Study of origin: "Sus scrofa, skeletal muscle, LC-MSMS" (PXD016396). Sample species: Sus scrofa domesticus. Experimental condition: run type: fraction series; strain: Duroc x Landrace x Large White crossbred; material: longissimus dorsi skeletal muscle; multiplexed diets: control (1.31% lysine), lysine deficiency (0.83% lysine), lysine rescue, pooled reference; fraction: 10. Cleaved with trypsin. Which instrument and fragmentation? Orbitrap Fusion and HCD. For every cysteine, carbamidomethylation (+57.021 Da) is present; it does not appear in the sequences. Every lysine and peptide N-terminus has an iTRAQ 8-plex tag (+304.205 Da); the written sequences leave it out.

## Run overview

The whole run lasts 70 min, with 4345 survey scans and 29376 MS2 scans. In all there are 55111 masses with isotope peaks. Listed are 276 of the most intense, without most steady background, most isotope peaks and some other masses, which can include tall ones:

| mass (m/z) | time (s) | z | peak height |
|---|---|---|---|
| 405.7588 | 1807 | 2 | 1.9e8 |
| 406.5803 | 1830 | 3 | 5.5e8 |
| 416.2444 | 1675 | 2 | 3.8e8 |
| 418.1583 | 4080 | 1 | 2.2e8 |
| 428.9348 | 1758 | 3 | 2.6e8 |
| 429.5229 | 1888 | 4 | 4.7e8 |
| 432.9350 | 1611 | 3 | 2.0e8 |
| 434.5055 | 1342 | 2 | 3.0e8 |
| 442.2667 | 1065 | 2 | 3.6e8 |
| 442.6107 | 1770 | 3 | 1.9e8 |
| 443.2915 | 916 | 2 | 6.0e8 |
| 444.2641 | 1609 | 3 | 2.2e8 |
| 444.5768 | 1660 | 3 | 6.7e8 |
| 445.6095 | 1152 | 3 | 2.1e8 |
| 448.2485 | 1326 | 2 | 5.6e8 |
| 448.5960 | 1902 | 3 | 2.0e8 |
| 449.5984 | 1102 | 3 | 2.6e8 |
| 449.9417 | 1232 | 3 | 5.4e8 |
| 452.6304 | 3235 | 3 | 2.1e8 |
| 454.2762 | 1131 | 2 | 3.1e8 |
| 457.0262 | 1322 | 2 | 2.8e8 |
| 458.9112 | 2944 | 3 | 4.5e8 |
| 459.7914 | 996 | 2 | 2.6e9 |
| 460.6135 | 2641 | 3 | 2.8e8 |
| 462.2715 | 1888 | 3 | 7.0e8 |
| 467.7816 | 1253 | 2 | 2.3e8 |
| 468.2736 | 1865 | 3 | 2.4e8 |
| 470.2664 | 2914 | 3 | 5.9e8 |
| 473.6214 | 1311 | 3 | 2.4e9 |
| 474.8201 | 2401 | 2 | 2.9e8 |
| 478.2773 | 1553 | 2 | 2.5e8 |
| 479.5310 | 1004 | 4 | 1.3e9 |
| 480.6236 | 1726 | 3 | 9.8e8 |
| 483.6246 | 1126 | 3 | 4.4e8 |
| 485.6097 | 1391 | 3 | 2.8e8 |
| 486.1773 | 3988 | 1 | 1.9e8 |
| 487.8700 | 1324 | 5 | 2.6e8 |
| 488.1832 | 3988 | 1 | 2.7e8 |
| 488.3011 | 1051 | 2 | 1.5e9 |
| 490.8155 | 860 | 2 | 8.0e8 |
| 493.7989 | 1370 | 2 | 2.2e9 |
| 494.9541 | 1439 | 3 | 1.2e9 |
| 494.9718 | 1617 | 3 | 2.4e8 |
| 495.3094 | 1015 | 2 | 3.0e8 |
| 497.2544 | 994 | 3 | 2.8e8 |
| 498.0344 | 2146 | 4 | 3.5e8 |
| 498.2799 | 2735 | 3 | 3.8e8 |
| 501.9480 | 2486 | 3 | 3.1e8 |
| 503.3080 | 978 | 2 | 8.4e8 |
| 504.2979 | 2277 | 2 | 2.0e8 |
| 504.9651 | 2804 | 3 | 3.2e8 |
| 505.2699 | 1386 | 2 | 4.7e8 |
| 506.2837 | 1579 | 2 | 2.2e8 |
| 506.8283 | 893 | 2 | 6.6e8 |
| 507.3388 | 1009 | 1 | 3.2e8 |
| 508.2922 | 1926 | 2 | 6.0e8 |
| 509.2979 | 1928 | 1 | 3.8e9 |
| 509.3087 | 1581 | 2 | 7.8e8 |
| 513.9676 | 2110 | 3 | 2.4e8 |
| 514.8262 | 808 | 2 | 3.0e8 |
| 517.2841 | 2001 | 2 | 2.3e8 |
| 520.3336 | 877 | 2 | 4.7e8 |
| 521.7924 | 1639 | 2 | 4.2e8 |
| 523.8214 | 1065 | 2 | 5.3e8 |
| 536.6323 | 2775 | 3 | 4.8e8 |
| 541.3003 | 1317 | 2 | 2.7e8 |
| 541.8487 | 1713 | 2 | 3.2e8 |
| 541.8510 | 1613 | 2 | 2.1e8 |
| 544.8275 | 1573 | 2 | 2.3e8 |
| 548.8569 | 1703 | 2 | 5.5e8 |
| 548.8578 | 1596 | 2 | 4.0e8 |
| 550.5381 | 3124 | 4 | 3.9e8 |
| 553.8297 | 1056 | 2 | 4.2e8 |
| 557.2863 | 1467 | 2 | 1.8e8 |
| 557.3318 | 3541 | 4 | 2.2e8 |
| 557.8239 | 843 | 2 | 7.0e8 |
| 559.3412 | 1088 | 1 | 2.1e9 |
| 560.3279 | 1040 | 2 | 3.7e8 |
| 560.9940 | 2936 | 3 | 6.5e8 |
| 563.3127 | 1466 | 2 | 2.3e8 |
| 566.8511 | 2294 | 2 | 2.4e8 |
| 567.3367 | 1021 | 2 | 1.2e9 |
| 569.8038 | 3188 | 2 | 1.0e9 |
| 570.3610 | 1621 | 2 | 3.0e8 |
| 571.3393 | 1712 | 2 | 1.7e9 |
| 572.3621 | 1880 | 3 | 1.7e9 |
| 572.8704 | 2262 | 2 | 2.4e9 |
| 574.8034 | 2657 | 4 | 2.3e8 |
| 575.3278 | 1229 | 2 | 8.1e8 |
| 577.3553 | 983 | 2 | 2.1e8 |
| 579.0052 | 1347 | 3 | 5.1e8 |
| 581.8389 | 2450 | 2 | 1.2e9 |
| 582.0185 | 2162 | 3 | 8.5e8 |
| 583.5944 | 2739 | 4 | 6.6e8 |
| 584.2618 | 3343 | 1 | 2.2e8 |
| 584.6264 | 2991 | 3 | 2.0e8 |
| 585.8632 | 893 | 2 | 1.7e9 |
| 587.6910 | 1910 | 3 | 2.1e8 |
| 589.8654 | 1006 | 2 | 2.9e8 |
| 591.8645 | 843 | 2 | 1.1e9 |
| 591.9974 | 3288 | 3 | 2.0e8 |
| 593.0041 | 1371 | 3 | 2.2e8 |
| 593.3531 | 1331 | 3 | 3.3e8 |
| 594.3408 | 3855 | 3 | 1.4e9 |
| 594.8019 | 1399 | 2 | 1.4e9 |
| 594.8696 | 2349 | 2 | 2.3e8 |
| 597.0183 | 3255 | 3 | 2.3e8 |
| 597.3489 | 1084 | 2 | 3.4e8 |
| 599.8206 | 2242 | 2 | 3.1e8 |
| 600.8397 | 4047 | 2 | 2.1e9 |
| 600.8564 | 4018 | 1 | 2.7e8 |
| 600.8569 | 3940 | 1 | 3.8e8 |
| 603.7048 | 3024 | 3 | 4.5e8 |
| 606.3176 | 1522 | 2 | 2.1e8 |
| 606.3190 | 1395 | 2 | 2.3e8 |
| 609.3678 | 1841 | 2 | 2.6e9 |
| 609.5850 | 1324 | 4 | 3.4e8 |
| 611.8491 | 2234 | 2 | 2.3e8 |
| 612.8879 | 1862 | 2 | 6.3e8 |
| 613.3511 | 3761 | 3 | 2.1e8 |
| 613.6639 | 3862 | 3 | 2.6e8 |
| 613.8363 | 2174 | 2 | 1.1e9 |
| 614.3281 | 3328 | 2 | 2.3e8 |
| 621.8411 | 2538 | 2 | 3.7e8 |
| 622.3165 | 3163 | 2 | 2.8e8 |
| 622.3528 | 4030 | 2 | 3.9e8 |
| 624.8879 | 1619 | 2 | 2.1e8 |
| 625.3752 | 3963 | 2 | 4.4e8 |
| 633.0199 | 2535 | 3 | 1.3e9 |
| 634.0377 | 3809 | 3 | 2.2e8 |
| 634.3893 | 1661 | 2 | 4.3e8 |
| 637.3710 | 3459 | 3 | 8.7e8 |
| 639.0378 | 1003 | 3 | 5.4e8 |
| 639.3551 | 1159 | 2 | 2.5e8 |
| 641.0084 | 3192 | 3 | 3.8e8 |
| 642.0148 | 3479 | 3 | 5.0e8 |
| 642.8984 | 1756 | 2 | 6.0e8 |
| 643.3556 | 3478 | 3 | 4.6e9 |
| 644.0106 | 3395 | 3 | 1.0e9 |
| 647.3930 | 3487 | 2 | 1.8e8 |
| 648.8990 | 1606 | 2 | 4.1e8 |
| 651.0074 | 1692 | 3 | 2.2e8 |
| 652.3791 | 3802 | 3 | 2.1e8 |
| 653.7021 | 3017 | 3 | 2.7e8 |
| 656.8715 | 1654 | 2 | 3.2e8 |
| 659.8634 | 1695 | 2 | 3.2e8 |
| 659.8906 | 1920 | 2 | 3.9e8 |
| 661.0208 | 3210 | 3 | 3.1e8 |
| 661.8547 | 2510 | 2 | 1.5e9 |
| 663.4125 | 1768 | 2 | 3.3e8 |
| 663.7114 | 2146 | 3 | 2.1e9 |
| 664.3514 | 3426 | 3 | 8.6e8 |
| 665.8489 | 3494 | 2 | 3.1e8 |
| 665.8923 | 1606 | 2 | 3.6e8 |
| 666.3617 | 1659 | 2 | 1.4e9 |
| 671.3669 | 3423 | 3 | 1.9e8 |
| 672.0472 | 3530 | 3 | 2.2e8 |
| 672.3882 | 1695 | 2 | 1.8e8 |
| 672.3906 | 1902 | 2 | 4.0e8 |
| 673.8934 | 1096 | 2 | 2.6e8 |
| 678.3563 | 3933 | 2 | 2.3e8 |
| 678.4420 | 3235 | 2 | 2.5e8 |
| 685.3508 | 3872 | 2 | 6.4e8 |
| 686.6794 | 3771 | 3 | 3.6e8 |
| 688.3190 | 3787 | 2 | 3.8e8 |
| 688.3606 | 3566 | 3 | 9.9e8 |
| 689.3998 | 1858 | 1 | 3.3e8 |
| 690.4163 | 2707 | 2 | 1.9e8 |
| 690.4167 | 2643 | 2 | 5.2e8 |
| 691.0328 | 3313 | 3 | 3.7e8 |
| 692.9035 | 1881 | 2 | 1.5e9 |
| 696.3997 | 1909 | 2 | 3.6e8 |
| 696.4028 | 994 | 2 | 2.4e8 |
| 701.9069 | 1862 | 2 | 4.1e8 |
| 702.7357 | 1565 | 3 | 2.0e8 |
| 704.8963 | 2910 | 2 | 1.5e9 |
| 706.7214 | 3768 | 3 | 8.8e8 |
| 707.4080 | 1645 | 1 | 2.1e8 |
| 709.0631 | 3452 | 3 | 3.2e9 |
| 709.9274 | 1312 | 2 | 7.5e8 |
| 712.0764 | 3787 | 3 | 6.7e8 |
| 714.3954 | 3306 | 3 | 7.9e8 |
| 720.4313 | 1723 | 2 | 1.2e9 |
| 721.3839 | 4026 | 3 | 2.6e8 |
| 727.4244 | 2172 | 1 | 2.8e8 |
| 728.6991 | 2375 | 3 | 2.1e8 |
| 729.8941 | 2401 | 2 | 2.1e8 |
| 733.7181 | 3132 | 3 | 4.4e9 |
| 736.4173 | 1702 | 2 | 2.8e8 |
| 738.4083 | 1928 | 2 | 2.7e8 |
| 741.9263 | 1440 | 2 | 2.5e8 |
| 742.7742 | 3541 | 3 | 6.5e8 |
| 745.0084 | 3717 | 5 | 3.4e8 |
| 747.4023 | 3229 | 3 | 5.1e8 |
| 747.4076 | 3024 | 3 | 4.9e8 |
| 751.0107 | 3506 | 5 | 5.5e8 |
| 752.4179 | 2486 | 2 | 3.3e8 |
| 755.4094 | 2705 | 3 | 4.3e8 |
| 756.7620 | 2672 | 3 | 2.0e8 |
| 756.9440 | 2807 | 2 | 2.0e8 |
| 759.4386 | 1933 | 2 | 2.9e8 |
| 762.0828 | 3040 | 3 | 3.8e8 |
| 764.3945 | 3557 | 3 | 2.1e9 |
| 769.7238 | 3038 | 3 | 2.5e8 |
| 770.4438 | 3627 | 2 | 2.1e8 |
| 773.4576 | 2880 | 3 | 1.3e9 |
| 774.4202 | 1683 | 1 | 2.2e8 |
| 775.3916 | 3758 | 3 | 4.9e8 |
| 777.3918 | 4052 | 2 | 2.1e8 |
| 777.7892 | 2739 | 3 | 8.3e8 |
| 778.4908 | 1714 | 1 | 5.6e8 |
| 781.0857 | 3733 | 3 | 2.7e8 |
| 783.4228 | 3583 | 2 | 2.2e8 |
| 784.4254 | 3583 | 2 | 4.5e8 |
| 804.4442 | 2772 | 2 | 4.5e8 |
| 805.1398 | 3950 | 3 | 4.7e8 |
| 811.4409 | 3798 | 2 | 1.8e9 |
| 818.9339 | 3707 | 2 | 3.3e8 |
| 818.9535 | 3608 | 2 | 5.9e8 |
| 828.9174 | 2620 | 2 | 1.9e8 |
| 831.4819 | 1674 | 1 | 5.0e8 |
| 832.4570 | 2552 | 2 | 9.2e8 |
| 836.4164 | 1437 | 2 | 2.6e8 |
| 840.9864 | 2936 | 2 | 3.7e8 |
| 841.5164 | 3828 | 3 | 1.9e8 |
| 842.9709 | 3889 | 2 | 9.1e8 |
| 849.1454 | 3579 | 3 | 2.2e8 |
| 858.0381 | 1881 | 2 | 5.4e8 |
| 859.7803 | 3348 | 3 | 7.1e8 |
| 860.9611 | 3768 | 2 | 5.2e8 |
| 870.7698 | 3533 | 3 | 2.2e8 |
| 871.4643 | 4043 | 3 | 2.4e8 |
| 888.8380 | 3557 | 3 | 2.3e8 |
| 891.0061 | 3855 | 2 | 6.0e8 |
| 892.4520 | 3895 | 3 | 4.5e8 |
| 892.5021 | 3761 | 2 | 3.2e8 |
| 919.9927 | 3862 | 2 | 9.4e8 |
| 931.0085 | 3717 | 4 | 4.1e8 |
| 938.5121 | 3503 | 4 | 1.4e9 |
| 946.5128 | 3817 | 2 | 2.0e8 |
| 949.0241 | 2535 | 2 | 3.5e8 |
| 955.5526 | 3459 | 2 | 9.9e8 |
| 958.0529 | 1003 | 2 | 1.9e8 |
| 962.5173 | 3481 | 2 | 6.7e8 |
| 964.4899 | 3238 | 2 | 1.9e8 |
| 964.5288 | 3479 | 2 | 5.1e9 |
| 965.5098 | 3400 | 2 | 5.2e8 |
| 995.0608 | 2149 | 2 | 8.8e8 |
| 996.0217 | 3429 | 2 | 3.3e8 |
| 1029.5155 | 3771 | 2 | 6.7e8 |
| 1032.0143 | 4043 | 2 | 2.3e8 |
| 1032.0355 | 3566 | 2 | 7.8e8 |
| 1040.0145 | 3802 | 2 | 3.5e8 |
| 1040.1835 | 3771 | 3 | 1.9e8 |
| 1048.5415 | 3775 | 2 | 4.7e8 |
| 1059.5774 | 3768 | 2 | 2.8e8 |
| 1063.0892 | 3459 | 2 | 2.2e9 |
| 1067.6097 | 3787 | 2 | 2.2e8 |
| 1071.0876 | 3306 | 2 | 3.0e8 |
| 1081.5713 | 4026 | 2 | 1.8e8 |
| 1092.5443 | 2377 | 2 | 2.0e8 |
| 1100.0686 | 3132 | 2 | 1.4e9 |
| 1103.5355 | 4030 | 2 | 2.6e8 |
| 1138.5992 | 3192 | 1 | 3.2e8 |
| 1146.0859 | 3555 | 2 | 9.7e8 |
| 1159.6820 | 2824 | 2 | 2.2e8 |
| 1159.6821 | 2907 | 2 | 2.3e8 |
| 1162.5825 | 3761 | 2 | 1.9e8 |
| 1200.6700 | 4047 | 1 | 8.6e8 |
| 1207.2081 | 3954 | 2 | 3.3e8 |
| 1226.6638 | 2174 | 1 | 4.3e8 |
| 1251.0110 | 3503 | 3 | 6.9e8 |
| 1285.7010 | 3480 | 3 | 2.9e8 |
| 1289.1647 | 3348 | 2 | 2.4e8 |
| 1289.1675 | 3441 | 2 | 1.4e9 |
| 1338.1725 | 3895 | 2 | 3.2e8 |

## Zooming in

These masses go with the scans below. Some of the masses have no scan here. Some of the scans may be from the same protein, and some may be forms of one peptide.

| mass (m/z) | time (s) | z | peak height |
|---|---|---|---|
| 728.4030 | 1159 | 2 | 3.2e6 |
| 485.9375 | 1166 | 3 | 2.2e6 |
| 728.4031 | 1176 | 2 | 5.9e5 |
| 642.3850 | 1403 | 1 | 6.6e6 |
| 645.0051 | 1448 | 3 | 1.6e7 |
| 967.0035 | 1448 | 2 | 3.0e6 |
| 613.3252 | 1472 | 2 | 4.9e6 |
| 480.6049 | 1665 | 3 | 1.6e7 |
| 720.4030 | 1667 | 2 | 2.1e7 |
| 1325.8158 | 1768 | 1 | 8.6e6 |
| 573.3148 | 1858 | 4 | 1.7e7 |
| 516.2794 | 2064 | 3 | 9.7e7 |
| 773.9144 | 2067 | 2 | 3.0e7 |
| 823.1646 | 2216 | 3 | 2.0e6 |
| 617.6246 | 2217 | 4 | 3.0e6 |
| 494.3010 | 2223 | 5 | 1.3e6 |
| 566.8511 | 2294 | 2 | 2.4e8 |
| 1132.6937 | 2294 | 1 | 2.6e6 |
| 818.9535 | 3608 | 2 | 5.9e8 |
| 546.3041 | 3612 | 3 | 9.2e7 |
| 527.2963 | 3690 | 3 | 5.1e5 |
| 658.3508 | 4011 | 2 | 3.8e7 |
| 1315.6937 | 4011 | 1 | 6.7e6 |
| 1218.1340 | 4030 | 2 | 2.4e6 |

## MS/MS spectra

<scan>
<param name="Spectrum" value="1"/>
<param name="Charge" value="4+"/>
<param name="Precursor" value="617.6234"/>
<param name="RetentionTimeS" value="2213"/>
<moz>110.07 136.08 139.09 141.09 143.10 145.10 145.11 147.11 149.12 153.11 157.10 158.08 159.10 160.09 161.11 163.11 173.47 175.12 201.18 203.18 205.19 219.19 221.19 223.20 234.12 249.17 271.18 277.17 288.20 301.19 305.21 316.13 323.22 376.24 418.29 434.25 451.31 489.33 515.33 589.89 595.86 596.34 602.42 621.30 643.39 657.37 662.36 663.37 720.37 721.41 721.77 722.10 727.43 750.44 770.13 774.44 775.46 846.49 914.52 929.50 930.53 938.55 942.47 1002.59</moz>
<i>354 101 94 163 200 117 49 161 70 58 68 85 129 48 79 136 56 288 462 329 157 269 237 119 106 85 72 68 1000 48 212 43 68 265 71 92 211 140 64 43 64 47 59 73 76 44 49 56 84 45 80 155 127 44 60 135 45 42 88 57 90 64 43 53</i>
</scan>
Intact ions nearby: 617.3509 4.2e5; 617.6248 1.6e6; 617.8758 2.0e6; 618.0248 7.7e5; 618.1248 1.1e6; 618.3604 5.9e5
Rank 1: ALLGSKHKVSMDLR (99%)
Assigned peaks: 175.12 y1 | 288.20 y2 | 621.30 y5 | 720.37 y6 | 376.24 b1 | 489.33 b2 | 602.42 b3 | 589.89 b6^2 | 727.43 b12^3 | 271.18 y2-17 | 750.44 KVSM internal | 110.07 imm. H

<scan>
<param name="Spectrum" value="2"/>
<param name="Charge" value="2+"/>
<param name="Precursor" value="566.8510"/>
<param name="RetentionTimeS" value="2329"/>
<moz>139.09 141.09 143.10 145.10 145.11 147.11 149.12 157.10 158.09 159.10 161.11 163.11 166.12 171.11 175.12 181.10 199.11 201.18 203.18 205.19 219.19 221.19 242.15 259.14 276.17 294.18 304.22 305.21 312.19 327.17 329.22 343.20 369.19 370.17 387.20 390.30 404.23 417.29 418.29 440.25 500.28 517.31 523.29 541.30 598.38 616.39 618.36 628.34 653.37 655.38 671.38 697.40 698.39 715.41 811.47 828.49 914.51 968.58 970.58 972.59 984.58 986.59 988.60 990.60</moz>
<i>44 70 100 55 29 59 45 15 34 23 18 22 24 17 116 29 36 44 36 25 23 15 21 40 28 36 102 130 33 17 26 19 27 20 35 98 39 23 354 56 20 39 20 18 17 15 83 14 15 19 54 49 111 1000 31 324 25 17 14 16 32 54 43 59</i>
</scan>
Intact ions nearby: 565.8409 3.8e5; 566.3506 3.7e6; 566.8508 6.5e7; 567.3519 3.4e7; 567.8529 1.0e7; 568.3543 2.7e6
Rank 1: IPTLQTR (95%)
Assigned peaks: 175.12 y1 | 276.17 y2 | 404.23 y3 | 517.31 y4 | 618.36 y5 | 715.41 y6 | 616.39 b3 | 158.09 y1-17 | 259.14 y2-17 | 387.20 y3-17 | 500.28 y4-17 | 697.40 y6-18 | 698.39 y6-17 | 598.38 b3-18 | 171.11 PT-28 internal | 181.10 PT-18 internal | 199.11 PT internal | 242.15 LQ internal | 294.18 PTL-18 internal | 312.19 PTL internal | 343.20 TLQ internal | 440.25 PTLQ internal | 541.30 PTLQT internal

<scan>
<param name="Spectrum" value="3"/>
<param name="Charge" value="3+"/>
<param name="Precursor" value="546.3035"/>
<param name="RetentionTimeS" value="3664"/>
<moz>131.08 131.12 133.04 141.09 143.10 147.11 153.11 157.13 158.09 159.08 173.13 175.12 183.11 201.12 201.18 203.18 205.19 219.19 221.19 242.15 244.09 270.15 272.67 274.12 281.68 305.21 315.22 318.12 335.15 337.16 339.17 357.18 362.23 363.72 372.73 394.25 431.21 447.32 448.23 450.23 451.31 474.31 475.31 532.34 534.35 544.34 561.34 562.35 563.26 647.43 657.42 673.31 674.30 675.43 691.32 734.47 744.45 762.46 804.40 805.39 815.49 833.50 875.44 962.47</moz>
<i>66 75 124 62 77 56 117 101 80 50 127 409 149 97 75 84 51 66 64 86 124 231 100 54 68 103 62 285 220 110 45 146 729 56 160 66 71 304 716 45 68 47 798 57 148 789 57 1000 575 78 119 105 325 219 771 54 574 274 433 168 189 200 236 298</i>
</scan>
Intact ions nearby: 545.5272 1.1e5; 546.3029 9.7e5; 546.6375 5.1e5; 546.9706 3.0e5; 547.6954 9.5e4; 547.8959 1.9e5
Rank 1: GLSLSALQDLCR (99%)
Assigned peaks: 175.12 y1 | 335.15 y2 | 448.23 y3 | 563.26 y4 | 691.32 y5 | 804.40 y6 | 875.44 y7 | 962.47 y8 | 362.23 b1 | 475.31 b2 | 562.35 b3 | 675.43 b4 | 762.46 b5 | 833.50 b6 | 158.09 y1-17 | 318.12 y2-17 | 431.21 y3-17 | 673.31 y5-18 | 674.30 y5-17 | 337.16 y5-18^2 | 544.34 b3-18 | 657.42 b4-18 | 744.45 b5-18 | 815.49 b6-18 | 447.32 a2 | 534.35 a3 | 131.08 SA-28 internal | 159.08 SA internal | 173.13 LS-28 internal | 183.11 LS-18 internal | 201.12 LS internal | 242.15 LQ internal | 244.09 QD internal | 274.12 LC internal | 357.18 LQD internal | 133.04 imm. C(cam)

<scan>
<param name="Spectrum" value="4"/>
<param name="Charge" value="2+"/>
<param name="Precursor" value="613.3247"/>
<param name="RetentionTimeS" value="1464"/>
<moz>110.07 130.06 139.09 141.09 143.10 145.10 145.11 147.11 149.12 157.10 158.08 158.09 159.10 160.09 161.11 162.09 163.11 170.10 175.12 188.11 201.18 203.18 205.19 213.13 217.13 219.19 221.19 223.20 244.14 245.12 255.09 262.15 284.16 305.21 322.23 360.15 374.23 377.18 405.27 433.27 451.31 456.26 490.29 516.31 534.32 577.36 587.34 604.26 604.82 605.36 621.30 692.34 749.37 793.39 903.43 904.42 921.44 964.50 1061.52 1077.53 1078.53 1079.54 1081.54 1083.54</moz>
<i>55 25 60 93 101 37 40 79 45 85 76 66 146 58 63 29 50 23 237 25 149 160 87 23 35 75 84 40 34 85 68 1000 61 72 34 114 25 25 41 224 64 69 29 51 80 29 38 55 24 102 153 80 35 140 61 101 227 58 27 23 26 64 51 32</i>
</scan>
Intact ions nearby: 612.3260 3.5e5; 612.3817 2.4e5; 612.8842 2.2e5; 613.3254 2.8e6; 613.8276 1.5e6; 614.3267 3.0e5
Rank 1: QTAPFDSR (99%)
Assigned peaks: 175.12 y1 | 262.15 y2 | 377.18 y3 | 621.30 y5 | 692.34 y6 | 793.39 y7 | 433.27 b1 | 534.32 b2 | 605.36 b3 | 964.50 b6 | 158.09 y1-17 | 244.14 y2-18 | 245.12 y2-17 | 360.15 y3-17 | 516.31 b2-18 | 587.34 b3-18 | 405.27 a1 | 577.36 a3 | 604.82 precursor-17^2

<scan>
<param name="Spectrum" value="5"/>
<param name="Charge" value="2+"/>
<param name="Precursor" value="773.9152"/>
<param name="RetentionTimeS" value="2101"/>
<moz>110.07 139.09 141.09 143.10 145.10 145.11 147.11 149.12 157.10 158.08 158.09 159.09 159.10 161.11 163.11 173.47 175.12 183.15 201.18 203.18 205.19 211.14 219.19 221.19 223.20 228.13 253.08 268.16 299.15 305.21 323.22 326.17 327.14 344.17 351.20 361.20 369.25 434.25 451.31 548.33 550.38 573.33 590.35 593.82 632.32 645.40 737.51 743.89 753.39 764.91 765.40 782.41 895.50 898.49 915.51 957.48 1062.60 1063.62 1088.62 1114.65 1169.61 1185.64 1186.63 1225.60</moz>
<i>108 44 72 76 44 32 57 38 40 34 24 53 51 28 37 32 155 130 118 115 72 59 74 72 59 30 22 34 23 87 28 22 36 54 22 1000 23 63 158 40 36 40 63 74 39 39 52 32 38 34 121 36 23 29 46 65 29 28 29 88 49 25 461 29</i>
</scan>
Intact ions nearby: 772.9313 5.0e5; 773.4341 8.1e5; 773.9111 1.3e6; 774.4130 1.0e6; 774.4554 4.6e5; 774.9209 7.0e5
Rank 1: ERPVEVGDWR (98%)
Assigned peaks: 175.12 y1 | 361.20 y2 | 632.32 y5 | 957.48 y8 | 434.25 b1 | 590.35 b2 | 915.51 b5 | 1186.63 b8 | 593.82 b8^2 | 158.09 y1-17 | 344.17 y2-17 | 573.33 b2-17 | 898.49 b5-17 | 1169.61 b8-17 | 764.91 precursor-18^2 | 765.40 precursor-17^2 | 157.10 VG internal | 159.09 imm. W

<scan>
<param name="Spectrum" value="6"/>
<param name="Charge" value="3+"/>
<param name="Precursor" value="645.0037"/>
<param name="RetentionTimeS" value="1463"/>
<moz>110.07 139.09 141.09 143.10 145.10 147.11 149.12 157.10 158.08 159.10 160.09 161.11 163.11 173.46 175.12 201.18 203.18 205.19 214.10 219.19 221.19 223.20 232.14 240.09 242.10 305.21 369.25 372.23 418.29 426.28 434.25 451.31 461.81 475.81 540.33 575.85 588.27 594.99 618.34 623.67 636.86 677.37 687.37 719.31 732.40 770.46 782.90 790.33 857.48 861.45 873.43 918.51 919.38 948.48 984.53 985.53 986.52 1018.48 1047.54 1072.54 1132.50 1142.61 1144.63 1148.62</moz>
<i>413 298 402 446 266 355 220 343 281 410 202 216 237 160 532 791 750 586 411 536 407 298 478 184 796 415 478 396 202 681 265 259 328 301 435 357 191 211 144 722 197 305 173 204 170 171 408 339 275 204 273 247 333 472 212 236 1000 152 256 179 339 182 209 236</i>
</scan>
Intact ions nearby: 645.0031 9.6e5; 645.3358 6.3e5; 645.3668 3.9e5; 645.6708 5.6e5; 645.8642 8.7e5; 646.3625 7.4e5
Rank 1: KNVEAM[Oxidation]SGMEGR (75%) or KNVEAMSGM[Oxidation]EGR (15%)
Assigned peaks for the first candidate: 175.12 y1 | 232.14 y2 | 369.25 b1^2 | 426.28 b2^2 | 475.81 b3^2 | 540.33 b4^2 | 575.85 b5^2 | 719.31 y7-64 | 919.38 y9-64 | 623.67 precursor-64^3 | 305.21 cleaved tag

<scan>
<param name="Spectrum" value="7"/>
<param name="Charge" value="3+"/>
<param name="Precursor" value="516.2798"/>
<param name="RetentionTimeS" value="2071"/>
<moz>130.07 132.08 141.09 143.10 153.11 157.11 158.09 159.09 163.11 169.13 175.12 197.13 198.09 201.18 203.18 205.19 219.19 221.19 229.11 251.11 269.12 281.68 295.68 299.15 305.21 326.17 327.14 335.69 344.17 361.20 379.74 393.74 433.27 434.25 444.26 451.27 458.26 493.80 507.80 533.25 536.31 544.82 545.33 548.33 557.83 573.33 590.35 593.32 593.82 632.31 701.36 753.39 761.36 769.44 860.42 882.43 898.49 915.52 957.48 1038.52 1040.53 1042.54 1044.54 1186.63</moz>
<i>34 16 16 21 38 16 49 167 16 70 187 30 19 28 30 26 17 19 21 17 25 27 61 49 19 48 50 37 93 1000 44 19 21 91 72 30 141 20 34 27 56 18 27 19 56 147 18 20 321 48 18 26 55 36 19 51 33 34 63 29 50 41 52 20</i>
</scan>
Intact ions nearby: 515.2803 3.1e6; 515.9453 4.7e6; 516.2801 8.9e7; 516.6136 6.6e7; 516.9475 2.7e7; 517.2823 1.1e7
The same neutral mass as scan 5, in a different charge state. The peaks in common include scan 5's b2, b5, b8, b8^2, y1, y2, y5 and y8.
Rank 1: ERPVEVGDWR (99%)
Assigned peaks: 175.12 y1 | 361.20 y2 | 533.25 y4 | 632.31 y5 | 761.36 y6 | 860.42 y7 | 957.48 y8 | 434.25 b1 | 590.35 b2 | 295.68 b2^2 | 393.74 b4^2 | 915.52 b5 | 458.26 b5^2 | 507.80 b6^2 | 536.31 b7^2 | 1186.63 b8 | 593.82 b8^2 | 157.11 y1-18 | 158.09 y1-17 | 344.17 y2-17 | 573.33 b2-17 | 335.69 b3-17^2 | 769.44 b4-17 | 898.49 b5-17 | 169.13 PV-28 internal | 197.13 PV internal | 326.17 PVE internal | 159.09 imm. W

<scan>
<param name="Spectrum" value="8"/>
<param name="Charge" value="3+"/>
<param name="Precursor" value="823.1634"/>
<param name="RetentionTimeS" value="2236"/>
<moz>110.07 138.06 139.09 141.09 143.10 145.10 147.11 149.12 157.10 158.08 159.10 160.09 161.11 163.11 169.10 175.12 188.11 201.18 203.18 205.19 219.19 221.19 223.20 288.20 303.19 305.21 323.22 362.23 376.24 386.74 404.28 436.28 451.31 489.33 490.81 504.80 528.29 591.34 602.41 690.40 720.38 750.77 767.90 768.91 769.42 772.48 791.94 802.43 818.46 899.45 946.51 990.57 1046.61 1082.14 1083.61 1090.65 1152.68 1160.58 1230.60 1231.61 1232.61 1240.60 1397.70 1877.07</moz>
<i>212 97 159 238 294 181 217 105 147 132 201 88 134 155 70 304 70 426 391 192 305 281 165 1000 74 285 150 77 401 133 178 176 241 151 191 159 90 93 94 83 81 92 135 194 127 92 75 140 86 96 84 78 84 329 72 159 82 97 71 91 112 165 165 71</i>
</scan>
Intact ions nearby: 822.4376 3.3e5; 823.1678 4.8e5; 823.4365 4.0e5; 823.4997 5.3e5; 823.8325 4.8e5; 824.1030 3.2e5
The same neutral mass as scan 1, at another charge and at about the same time. Shared peaks include scan 1's b1, b2, y1, y2 and y6.
Rank 1: ALLGSKHKVSMDLR (99%)
Assigned peaks: 175.12 y1 | 288.20 y2 | 720.38 y6 | 1152.68 y7 | 376.24 b1 | 489.33 b2 | 602.41 b3 | 1090.65 b12^2 | 1082.14 b12-17^2 | 110.07 imm. H

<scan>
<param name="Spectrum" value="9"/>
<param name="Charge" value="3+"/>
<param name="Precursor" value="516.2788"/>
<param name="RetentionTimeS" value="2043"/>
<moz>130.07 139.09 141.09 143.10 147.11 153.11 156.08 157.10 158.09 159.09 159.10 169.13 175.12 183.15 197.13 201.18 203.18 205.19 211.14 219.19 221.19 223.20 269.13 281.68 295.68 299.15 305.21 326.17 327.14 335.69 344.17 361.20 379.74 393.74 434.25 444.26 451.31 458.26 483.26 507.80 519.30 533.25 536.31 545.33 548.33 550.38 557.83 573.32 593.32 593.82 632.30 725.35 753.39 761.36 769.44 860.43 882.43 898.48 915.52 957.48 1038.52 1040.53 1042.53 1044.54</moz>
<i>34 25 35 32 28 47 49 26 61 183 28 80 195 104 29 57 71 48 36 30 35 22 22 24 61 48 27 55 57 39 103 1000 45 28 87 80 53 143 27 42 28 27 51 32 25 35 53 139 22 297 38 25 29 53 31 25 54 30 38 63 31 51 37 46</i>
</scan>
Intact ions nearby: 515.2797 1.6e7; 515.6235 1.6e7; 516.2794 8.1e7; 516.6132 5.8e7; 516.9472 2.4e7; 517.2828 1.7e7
The same neutral mass as scan 5, in a different charge state. Shared peaks include that scan's b1, b5, b8^2, y1, y2 and y8.
Rank 1: ERPVEVGDWR (99%)
Assigned peaks: 175.12 y1 | 361.20 y2 | 533.25 y4 | 761.36 y6 | 860.43 y7 | 957.48 y8 | 434.25 b1 | 295.68 b2^2 | 393.74 b4^2 | 915.52 b5 | 458.26 b5^2 | 507.80 b6^2 | 536.31 b7^2 | 593.82 b8^2 | 158.09 y1-17 | 344.17 y2-17 | 573.32 b2-17 | 335.69 b3-17^2 | 769.44 b4-17 | 898.48 b5-17 | 157.10 VG internal | 169.13 PV-28 internal | 197.13 PV internal | 326.17 PVE internal | 159.09 imm. W

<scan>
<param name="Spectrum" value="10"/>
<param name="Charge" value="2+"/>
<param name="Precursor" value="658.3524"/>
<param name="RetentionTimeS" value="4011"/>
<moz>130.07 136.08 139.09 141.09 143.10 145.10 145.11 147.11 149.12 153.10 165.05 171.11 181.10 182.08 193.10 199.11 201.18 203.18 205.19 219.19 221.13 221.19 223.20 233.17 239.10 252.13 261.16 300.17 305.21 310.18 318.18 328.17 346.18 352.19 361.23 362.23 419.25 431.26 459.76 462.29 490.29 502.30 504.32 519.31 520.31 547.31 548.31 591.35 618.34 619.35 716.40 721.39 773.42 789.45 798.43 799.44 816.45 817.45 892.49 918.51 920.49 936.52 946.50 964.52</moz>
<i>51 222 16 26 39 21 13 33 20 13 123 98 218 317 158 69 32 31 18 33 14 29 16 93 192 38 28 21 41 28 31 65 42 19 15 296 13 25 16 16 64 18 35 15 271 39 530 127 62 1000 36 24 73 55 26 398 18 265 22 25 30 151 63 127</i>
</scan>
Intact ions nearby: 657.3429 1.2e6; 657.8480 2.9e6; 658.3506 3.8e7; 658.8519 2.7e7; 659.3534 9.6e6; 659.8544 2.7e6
Rank 1: GWAPTFIGY (99%)
Assigned peaks: 182.08 y1 | 239.10 y2 | 352.19 y3 | 362.23 b1 | 548.31 b2 | 619.35 b3 | 716.40 b4 | 817.45 b5 | 964.52 b6 | 799.44 b5-18 | 946.50 b6-18 | 520.31 a2 | 591.35 a3 | 789.45 a5 | 936.52 a6 | 171.11 IG internal | 181.10 PT-18 internal | 199.11 PT internal | 233.17 FI-28 internal | 261.16 FI internal | 318.18 FIG internal | 328.17 PTF-18 internal | 346.18 PTF internal | 136.08 imm. Y

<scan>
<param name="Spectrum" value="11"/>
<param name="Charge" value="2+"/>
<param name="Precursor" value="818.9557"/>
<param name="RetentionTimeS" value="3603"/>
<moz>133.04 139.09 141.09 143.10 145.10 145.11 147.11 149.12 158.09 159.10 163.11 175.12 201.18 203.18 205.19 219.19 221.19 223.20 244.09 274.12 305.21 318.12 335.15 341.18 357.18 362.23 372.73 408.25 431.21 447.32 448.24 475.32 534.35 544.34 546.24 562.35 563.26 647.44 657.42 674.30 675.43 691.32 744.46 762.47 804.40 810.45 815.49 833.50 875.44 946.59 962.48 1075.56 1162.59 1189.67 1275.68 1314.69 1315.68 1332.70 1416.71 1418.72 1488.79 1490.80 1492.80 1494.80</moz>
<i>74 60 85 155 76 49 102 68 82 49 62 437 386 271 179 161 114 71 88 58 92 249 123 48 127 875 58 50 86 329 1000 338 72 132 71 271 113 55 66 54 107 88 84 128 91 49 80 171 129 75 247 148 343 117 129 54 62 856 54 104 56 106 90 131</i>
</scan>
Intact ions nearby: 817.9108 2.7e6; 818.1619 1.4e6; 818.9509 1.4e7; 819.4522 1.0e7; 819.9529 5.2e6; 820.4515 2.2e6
Same neutral mass as scan 3, at another charge. Recurring here: scan 3's y1, y2, y3, y4, y5, y6, y7 and y8.
Rank 1: GLSLSALQDLCR (99%)
Assigned peaks: 175.12 y1 | 335.15 y2 | 448.24 y3 | 563.26 y4 | 691.32 y5 | 804.40 y6 | 875.44 y7 | 962.48 y8 | 1075.56 y9 | 1162.59 y10 | 1275.68 y11 | 362.23 b1 | 475.32 b2 | 562.35 b3 | 675.43 b4 | 762.47 b5 | 833.50 b6 | 946.59 b7 | 1189.67 b9 | 158.09 y1-17 | 318.12 y2-17 | 431.21 y3-17 | 546.24 y4-17 | 674.30 y5-17 | 544.34 b3-18 | 657.42 b4-18 | 744.46 b5-18 | 815.49 b6-18 | 447.32 a2 | 534.35 a3 | 647.44 a4 | 810.45 precursor-17^2 | 244.09 QD internal | 274.12 LC internal | 357.18 LQD internal | 133.04 imm. C(cam)

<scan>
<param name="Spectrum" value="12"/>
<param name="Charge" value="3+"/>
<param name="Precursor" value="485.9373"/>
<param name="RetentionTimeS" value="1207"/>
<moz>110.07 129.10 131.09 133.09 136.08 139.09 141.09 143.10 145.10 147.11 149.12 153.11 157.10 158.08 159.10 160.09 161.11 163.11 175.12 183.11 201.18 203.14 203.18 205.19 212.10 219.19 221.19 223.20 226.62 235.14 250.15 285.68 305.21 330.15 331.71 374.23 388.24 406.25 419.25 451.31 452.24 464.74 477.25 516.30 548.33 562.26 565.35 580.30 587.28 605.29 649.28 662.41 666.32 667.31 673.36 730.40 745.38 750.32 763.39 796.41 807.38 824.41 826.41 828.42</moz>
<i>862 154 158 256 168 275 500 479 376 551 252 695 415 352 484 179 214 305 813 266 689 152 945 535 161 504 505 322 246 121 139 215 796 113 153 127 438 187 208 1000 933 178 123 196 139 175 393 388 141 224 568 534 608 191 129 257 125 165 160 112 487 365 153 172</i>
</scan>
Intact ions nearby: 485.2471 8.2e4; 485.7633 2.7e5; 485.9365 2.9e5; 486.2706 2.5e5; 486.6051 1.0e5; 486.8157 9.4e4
Rank 1: M[Oxidation]QVDPNK (95%)
Assigned peaks: 451.31 y1 | 565.35 y2 | 662.41 y3 | 331.71 y3^2 | 452.24 b1 | 580.30 b2 | 548.33 y2-17 | 516.30 b2-64 | 730.40 b4-64 | 305.21 cleaved tag

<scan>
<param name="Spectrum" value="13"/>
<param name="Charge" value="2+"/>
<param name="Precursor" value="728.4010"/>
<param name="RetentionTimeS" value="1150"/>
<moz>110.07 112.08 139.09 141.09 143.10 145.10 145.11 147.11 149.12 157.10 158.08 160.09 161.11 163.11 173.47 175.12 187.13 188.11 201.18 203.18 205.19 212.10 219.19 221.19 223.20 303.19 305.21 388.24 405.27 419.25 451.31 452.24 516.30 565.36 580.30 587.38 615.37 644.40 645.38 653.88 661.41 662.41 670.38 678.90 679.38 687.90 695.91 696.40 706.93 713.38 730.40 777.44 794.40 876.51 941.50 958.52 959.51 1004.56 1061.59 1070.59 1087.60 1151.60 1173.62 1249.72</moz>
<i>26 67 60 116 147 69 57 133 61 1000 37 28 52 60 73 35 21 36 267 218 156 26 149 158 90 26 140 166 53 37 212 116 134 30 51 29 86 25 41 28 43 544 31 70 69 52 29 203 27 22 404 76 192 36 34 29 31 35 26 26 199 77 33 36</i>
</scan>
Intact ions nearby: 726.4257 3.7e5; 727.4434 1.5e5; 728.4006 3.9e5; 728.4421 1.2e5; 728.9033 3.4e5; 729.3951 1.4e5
The same neutral mass as scan 12, in a different charge state. Recurring here: scan 12's b1, b2, y1, y2 and y3.
Rank 1: M[Oxidation]QVDPNK (99%)
Assigned peaks: 451.31 y1 | 565.36 y2 | 662.41 y3 | 777.44 y4 | 876.51 y5 | 1004.56 y6 | 452.24 b1 | 580.30 b2 | 679.38 b3 | 794.40 b4 | 644.40 y3-18 | 645.38 y3-17 | 516.30 b2-64 | 615.37 b3-64 | 730.40 b4-64 | 941.50 b6-64 | 696.40 precursor-64^2

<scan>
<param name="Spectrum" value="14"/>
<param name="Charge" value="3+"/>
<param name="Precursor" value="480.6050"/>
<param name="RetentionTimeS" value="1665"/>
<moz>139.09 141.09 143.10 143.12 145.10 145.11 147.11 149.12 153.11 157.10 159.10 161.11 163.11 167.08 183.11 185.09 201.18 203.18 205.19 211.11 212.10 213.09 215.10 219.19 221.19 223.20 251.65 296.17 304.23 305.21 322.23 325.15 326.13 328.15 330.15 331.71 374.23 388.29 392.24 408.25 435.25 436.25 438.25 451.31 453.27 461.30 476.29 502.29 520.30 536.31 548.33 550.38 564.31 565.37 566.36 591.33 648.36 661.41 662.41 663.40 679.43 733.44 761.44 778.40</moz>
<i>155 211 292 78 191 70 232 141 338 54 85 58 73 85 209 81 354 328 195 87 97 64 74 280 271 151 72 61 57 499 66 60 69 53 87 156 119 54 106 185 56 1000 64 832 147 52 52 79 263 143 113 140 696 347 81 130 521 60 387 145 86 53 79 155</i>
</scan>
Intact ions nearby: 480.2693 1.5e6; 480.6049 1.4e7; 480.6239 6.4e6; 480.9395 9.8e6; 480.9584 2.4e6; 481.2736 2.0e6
Against scan 13, this peptide measures about 15.99 Da lighter. The peaks in common include scan 13's y1 and y3. Shifted by that mass: that scan's b1 to 436.25, b2 to 564.31, b4 to 778.40.
Rank 1: MQVDPNK (95%)
Assigned peaks: 451.31 y1 | 662.41 y3 | 331.71 y3^2 | 436.25 b1 | 564.31 b2 | 778.40 b4 | 548.33 y2-17 | 408.25 a1 | 536.31 a2

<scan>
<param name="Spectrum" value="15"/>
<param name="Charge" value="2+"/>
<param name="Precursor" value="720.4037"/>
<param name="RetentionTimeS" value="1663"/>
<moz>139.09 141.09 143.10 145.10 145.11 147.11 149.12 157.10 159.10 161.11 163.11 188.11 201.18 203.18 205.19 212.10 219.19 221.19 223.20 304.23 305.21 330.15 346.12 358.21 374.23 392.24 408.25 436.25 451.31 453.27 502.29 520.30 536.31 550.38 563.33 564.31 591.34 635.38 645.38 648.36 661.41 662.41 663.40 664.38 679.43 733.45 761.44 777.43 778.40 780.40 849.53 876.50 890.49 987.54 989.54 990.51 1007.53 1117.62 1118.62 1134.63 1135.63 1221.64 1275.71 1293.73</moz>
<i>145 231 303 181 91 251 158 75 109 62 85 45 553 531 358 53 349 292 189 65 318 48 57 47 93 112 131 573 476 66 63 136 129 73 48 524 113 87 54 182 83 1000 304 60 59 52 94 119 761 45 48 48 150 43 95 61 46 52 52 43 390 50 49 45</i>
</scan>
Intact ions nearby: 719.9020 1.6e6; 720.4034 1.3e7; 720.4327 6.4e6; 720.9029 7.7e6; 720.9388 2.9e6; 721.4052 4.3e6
The same neutral mass as scan 14, at another charge and at about the same time. Shared peaks include scan 14's b1, b2, b4, y1 and y3.
Rank 1: MQVDPNK (95%)
Assigned peaks: 451.31 y1 | 662.41 y3 | 777.43 y4 | 876.50 y5 | 436.25 b1 | 564.31 b2 | 778.40 b4 | 645.38 y3-17 | 987.54 y6-17 | 408.25 a1 | 536.31 a2 | 635.38 a3 | 305.21 cleaved tag
Likely interfering peptide: SQAGIEVK (2+, m/z 720.44): 520.30 b2 | 550.38 y2 | 591.34 b3 | 648.36 b4 | 849.53 y5 | 890.49 b6

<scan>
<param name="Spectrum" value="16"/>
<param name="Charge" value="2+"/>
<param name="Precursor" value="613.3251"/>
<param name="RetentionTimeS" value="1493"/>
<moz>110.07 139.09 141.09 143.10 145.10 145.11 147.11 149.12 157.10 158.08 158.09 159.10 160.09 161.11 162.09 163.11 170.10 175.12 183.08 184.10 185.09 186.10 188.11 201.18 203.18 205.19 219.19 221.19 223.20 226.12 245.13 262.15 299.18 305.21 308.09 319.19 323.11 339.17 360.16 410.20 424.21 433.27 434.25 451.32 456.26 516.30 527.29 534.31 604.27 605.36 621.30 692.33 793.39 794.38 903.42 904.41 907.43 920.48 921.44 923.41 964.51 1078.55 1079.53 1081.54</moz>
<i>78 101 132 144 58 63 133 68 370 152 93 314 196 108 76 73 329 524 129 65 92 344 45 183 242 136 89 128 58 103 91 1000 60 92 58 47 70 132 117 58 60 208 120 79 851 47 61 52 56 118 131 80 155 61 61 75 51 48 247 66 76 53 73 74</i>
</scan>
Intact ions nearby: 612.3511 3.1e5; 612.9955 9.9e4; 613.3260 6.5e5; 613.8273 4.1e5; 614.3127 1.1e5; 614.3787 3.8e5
Same precursor as scan 4 and at about the same time. Shared peaks include that scan's b2, b3, b6, y1, y2, y5, y6 and y7.
Rank 1: QTAPFDSR (95%)
Assigned peaks: 175.12 y1 | 262.15 y2 | 621.30 y5 | 692.33 y6 | 793.39 y7 | 433.27 b1 | 534.31 b2 | 605.36 b3 | 964.51 b6 | 158.09 y1-17 | 245.13 y2-17 | 360.16 y3-17 | 604.27 y5-17 | 516.30 b2-18

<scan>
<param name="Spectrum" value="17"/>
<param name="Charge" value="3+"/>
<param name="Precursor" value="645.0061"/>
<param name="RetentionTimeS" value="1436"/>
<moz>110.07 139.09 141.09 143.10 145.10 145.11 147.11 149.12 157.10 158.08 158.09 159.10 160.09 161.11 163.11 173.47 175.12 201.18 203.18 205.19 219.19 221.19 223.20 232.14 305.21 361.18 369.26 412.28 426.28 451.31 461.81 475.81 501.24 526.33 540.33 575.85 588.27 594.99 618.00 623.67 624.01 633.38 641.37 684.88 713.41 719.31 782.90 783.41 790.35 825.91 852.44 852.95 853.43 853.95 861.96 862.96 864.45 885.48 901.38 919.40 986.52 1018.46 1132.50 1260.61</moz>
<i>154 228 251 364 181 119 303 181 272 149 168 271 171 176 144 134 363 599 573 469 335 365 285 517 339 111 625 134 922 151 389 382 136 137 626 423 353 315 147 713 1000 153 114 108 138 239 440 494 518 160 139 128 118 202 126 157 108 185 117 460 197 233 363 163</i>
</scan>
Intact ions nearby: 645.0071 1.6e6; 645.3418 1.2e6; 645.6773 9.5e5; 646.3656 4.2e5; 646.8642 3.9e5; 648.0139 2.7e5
Rank 1: KNVEAMSGM[Oxidation]EGR (85%) or KNVEAM[Oxidation]SGMEGR (10%)
Assigned peaks for the first candidate: 175.12 y1 | 232.14 y2 | 361.18 y3 | 369.26 b1^2 | 426.28 b2^2 | 475.81 b3^2 | 540.33 b4^2 | 575.85 b5^2 | 641.37 b6^2 | 684.88 b7^2 | 713.41 b8^2 | 158.09 y1-17 | 501.24 y5-64 | 588.27 y6-64 | 719.31 y7-64 | 790.35 y8-64 | 1018.46 y10-64 | 1132.50 y11-64 | 623.67 precursor-64^3 | 624.01 precursor-64^3 iso1

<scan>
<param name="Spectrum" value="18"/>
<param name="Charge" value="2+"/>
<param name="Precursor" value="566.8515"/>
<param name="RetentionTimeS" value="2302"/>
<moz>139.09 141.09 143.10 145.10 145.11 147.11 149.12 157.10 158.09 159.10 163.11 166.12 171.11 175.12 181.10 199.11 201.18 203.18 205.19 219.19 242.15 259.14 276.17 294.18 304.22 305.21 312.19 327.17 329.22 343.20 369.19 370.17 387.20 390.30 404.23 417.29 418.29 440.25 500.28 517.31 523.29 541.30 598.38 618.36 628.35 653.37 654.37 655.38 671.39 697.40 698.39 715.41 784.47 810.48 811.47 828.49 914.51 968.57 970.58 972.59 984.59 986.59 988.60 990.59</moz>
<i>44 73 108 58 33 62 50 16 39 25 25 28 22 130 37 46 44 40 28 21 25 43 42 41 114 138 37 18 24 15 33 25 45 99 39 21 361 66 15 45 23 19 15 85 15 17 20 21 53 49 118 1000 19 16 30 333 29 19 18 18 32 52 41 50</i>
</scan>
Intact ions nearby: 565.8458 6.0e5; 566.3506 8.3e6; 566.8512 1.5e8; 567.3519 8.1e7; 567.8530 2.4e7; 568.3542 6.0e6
Same precursor as scan 2 and at about the same time. The peaks in common include that scan's y1, y2, y3, y4, y5 and y6.
Rank 1: IPTLQTR (99%)
Assigned peaks: 175.12 y1 | 276.17 y2 | 404.23 y3 | 517.31 y4 | 618.36 y5 | 715.41 y6 | 158.09 y1-17 | 259.14 y2-17 | 387.20 y3-17 | 500.28 y4-17 | 697.40 y6-18 | 698.39 y6-17 | 598.38 b3-18 | 171.11 PT-28 internal | 181.10 PT-18 internal | 199.11 PT internal | 242.15 LQ internal | 294.18 PTL-18 internal | 312.19 PTL internal | 343.20 TLQ internal | 440.25 PTLQ internal | 541.30 PTLQT internal

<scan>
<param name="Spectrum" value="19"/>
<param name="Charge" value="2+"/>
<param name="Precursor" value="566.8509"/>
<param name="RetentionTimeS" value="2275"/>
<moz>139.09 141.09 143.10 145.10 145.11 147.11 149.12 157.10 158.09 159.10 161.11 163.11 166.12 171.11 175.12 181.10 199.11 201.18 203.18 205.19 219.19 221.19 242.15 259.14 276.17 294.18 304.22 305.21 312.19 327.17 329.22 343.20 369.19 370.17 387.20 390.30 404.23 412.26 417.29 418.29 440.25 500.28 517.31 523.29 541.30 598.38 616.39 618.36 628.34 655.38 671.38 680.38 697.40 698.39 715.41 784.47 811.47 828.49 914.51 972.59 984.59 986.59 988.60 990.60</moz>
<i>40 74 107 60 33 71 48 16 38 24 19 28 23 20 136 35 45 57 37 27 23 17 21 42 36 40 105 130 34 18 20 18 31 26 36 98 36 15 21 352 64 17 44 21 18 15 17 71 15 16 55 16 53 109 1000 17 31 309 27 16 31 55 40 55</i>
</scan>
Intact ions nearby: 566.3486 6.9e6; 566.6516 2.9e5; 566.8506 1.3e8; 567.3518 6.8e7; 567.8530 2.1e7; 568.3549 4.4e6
Same precursor as scan 2. The peaks in common include scan 2's y1, y2, y3, y4, y5 and y6.
Rank 1: IPTLQTR (99%)
Assigned peaks: 175.12 y1 | 276.17 y2 | 404.23 y3 | 517.31 y4 | 618.36 y5 | 715.41 y6 | 158.09 y1-17 | 259.14 y2-17 | 387.20 y3-17 | 500.28 y4-17 | 697.40 y6-18 | 698.39 y6-17 | 171.11 PT-28 internal | 181.10 PT-18 internal | 199.11 PT internal | 242.15 LQ internal | 294.18 PTL-18 internal | 312.19 PTL internal | 343.20 TLQ internal | 440.25 PTLQ internal | 541.30 PTLQT internal

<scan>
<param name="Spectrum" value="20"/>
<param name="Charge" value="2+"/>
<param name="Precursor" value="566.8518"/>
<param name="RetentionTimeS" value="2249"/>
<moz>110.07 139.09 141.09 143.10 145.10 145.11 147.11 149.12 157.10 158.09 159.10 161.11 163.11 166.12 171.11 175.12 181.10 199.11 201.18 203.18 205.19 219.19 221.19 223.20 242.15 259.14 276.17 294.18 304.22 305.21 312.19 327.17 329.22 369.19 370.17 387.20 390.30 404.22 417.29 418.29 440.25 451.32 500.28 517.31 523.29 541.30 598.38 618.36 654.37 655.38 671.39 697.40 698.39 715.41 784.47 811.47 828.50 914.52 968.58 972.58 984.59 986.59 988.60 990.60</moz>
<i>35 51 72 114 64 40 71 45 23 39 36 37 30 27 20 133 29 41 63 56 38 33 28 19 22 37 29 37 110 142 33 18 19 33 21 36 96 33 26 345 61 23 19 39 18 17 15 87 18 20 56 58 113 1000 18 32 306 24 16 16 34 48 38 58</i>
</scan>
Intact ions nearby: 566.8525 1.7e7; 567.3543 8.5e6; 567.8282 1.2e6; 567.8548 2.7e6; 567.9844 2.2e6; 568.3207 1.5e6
The same precursor as scan 18. The peaks in common include that scan's y1, y2, y3, y4, y5 and y6.
Rank 1: IPTLQTR (95%)
Assigned peaks: 175.12 y1 | 276.17 y2 | 404.22 y3 | 517.31 y4 | 618.36 y5 | 715.41 y6 | 418.29 b1 | 158.09 y1-17 | 259.14 y2-17 | 387.20 y3-17 | 500.28 y4-17 | 697.40 y6-18 | 698.39 y6-17 | 598.38 b3-18 | 390.30 a1 | 171.11 PT-28 internal | 181.10 PT-18 internal | 199.11 PT internal | 242.15 LQ internal | 294.18 PTL-18 internal | 312.19 PTL internal | 440.25 PTLQ internal | 541.30 PTLQT internal

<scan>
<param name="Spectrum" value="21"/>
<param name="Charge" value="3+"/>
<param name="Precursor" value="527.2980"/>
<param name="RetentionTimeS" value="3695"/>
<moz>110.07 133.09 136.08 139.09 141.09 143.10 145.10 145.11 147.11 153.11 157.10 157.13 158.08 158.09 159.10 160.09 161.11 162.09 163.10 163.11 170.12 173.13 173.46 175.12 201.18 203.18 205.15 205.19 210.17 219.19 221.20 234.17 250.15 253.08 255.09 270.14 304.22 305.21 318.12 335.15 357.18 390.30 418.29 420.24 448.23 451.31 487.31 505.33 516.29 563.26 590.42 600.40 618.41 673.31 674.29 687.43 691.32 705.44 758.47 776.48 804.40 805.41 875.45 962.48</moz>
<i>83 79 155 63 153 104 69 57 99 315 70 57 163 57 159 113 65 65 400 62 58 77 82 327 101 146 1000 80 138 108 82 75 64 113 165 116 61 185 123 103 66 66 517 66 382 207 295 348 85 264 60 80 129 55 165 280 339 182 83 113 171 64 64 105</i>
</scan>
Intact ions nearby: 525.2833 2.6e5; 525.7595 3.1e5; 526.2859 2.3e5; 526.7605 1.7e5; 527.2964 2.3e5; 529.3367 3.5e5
Relative to scan 3, the neutral mass is about 57.02 Da lighter. Recurring here: scan 3's y1, y2, y3, y4, y5, y6, y7 and y8. Moved by the same mass: that scan's b2 to 418.29 (b1 here), b3 to 505.33 (b2 here), b4 to 618.41 (b3 here), b5 to 705.44 (b4 here), b6 to 776.48 (b5 here).
Rank 1: LSLSALQDLCR (99%)
Assigned peaks: 175.12 y1 | 335.15 y2 | 448.23 y3 | 563.26 y4 | 691.32 y5 | 804.40 y6 | 875.45 y7 | 962.48 y8 | 418.29 b1 | 505.33 b2 | 618.41 b3 | 705.44 b4 | 776.48 b5 | 158.09 y1-17 | 318.12 y2-17 | 673.31 y5-18 | 674.29 y5-17 | 487.31 b2-18 | 600.40 b3-18 | 687.43 b4-18 | 758.47 b5-18 | 390.30 a1 | 590.42 a3 | 357.18 LQD internal

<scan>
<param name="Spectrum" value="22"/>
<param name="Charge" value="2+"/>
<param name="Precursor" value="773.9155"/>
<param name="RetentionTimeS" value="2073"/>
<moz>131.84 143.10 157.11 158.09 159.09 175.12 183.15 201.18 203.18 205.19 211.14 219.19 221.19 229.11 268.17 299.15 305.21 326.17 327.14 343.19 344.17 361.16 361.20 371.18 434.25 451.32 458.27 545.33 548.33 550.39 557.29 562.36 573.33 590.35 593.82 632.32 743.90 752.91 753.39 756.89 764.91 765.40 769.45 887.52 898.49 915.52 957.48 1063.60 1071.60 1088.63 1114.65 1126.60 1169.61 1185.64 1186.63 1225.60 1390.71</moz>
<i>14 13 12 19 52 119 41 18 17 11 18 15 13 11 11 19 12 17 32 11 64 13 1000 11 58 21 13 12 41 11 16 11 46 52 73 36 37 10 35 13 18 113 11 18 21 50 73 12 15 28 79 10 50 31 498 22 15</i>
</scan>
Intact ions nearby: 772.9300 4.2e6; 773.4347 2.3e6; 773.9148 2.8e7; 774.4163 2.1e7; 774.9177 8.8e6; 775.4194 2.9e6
Same precursor as scan 5 and at about the same time. Recurring here: that scan's b2, b5, b8, b8^2, y1, y2, y5 and y8.
Rank 1: ERPVEVGDWR (99%)
Assigned peaks: 175.12 y1 | 361.20 y2 | 632.32 y5 | 957.48 y8 | 557.29 y9^2 | 434.25 b1 | 590.35 b2 | 915.52 b5 | 458.27 b5^2 | 1071.60 b7 | 1186.63 b8 | 593.82 b8^2 | 157.11 y1-18 | 158.09 y1-17 | 343.19 y2-18 | 344.17 y2-17 | 573.33 b2-17 | 769.45 b4-17 | 898.49 b5-17 | 1169.61 b8-17 | 562.36 a2 | 887.52 a5 | 764.91 precursor-18^2 | 765.40 precursor-17^2 | 159.09 imm. W

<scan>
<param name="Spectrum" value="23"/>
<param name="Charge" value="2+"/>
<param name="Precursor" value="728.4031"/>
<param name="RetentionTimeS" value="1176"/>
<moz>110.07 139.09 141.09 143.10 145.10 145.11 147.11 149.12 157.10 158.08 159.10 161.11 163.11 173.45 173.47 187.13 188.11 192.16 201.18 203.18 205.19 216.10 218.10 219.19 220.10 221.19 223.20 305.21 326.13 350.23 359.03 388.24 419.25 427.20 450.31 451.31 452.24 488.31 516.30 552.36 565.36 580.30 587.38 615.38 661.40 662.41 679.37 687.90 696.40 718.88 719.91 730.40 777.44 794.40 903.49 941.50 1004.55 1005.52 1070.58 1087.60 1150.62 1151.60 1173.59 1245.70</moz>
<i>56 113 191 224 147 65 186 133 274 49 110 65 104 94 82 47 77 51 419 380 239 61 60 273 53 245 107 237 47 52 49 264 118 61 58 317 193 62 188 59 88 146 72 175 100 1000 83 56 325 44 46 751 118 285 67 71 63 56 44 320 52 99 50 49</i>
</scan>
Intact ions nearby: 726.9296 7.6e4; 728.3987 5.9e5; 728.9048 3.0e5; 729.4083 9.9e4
The same neutral mass as scan 12, in a different charge state. Shared peaks include scan 12's b1, b2, y1, y2 and y3.
Rank 1: M[Oxidation]QVDPNK (99%)
Assigned peaks: 451.31 y1 | 565.36 y2 | 662.41 y3 | 777.44 y4 | 1004.55 y6 | 452.24 b1 | 580.30 b2 | 679.37 b3 | 794.40 b4 | 516.30 b2-64 | 615.38 b3-64 | 730.40 b4-64 | 696.40 precursor-64^2

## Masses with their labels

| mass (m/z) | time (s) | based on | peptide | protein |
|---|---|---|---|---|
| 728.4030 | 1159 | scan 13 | M[Oxidation]QVDPNK | SLC25A3 |
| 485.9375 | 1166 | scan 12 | M[Oxidation]QVDPNK | SLC25A3 |
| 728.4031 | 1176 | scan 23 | M[Oxidation]QVDPNK | SLC25A3 |
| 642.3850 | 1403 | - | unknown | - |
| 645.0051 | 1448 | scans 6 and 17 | KNVEAMSGM[Oxidation]EGR (site uncertain) | TNNI1 |
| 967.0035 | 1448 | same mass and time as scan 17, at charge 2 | KNVEAMSGM[Oxidation]EGR (site uncertain) | TNNI1 |
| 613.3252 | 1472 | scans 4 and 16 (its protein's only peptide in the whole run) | QTAPFDSR | COX6B (rests on one peptide) |
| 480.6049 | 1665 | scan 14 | MQVDPNK | SLC25A3 |
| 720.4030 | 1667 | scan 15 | MQVDPNK | SLC25A3 |
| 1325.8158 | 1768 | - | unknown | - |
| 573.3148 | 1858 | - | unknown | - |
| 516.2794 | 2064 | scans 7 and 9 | ERPVEVGDWR | TNNI1 |
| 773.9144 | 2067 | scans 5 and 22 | ERPVEVGDWR | TNNI1 |
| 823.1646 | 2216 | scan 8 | ALLGSKHKVSMDLR | TNNI1 |
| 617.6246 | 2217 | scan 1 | ALLGSKHKVSMDLR | TNNI1 |
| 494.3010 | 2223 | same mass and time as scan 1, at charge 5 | ALLGSKHKVSMDLR | TNNI1 |
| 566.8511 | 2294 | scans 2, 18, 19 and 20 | IPTLQTR | TNNI1 |
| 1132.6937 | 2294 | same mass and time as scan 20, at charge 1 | IPTLQTR | TNNI1 |
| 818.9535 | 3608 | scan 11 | GLSLSALQDLCR | TNNI1 |
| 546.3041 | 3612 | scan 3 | GLSLSALQDLCR | TNNI1 |
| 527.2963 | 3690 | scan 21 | LSLSALQDLCR | TNNI1 |
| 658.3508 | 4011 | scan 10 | GWAPTFIGY | SLC25A3 |
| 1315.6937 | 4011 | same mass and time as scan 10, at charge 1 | GWAPTFIGY | SLC25A3 |
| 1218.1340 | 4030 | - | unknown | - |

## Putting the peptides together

- Scans 1, 2, 3, 5, 6, 7, 8, 9, 11, 17, 18, 19, 20, 21 and 22: 6 peptides of Troponin I, cardiac muscle (TNNI1, A0A8D0PVN4). These scans cover residues 169-187, 246-259 and 273-294 of its 307 residues.
- Scans 10, 12, 13, 14, 15 and 23: 2 peptides of Solute carrier family 25 member 3 (SLC25A3, A0A287BGP7). These scans cover residues 138-144 and 167-175 of its 413 residues.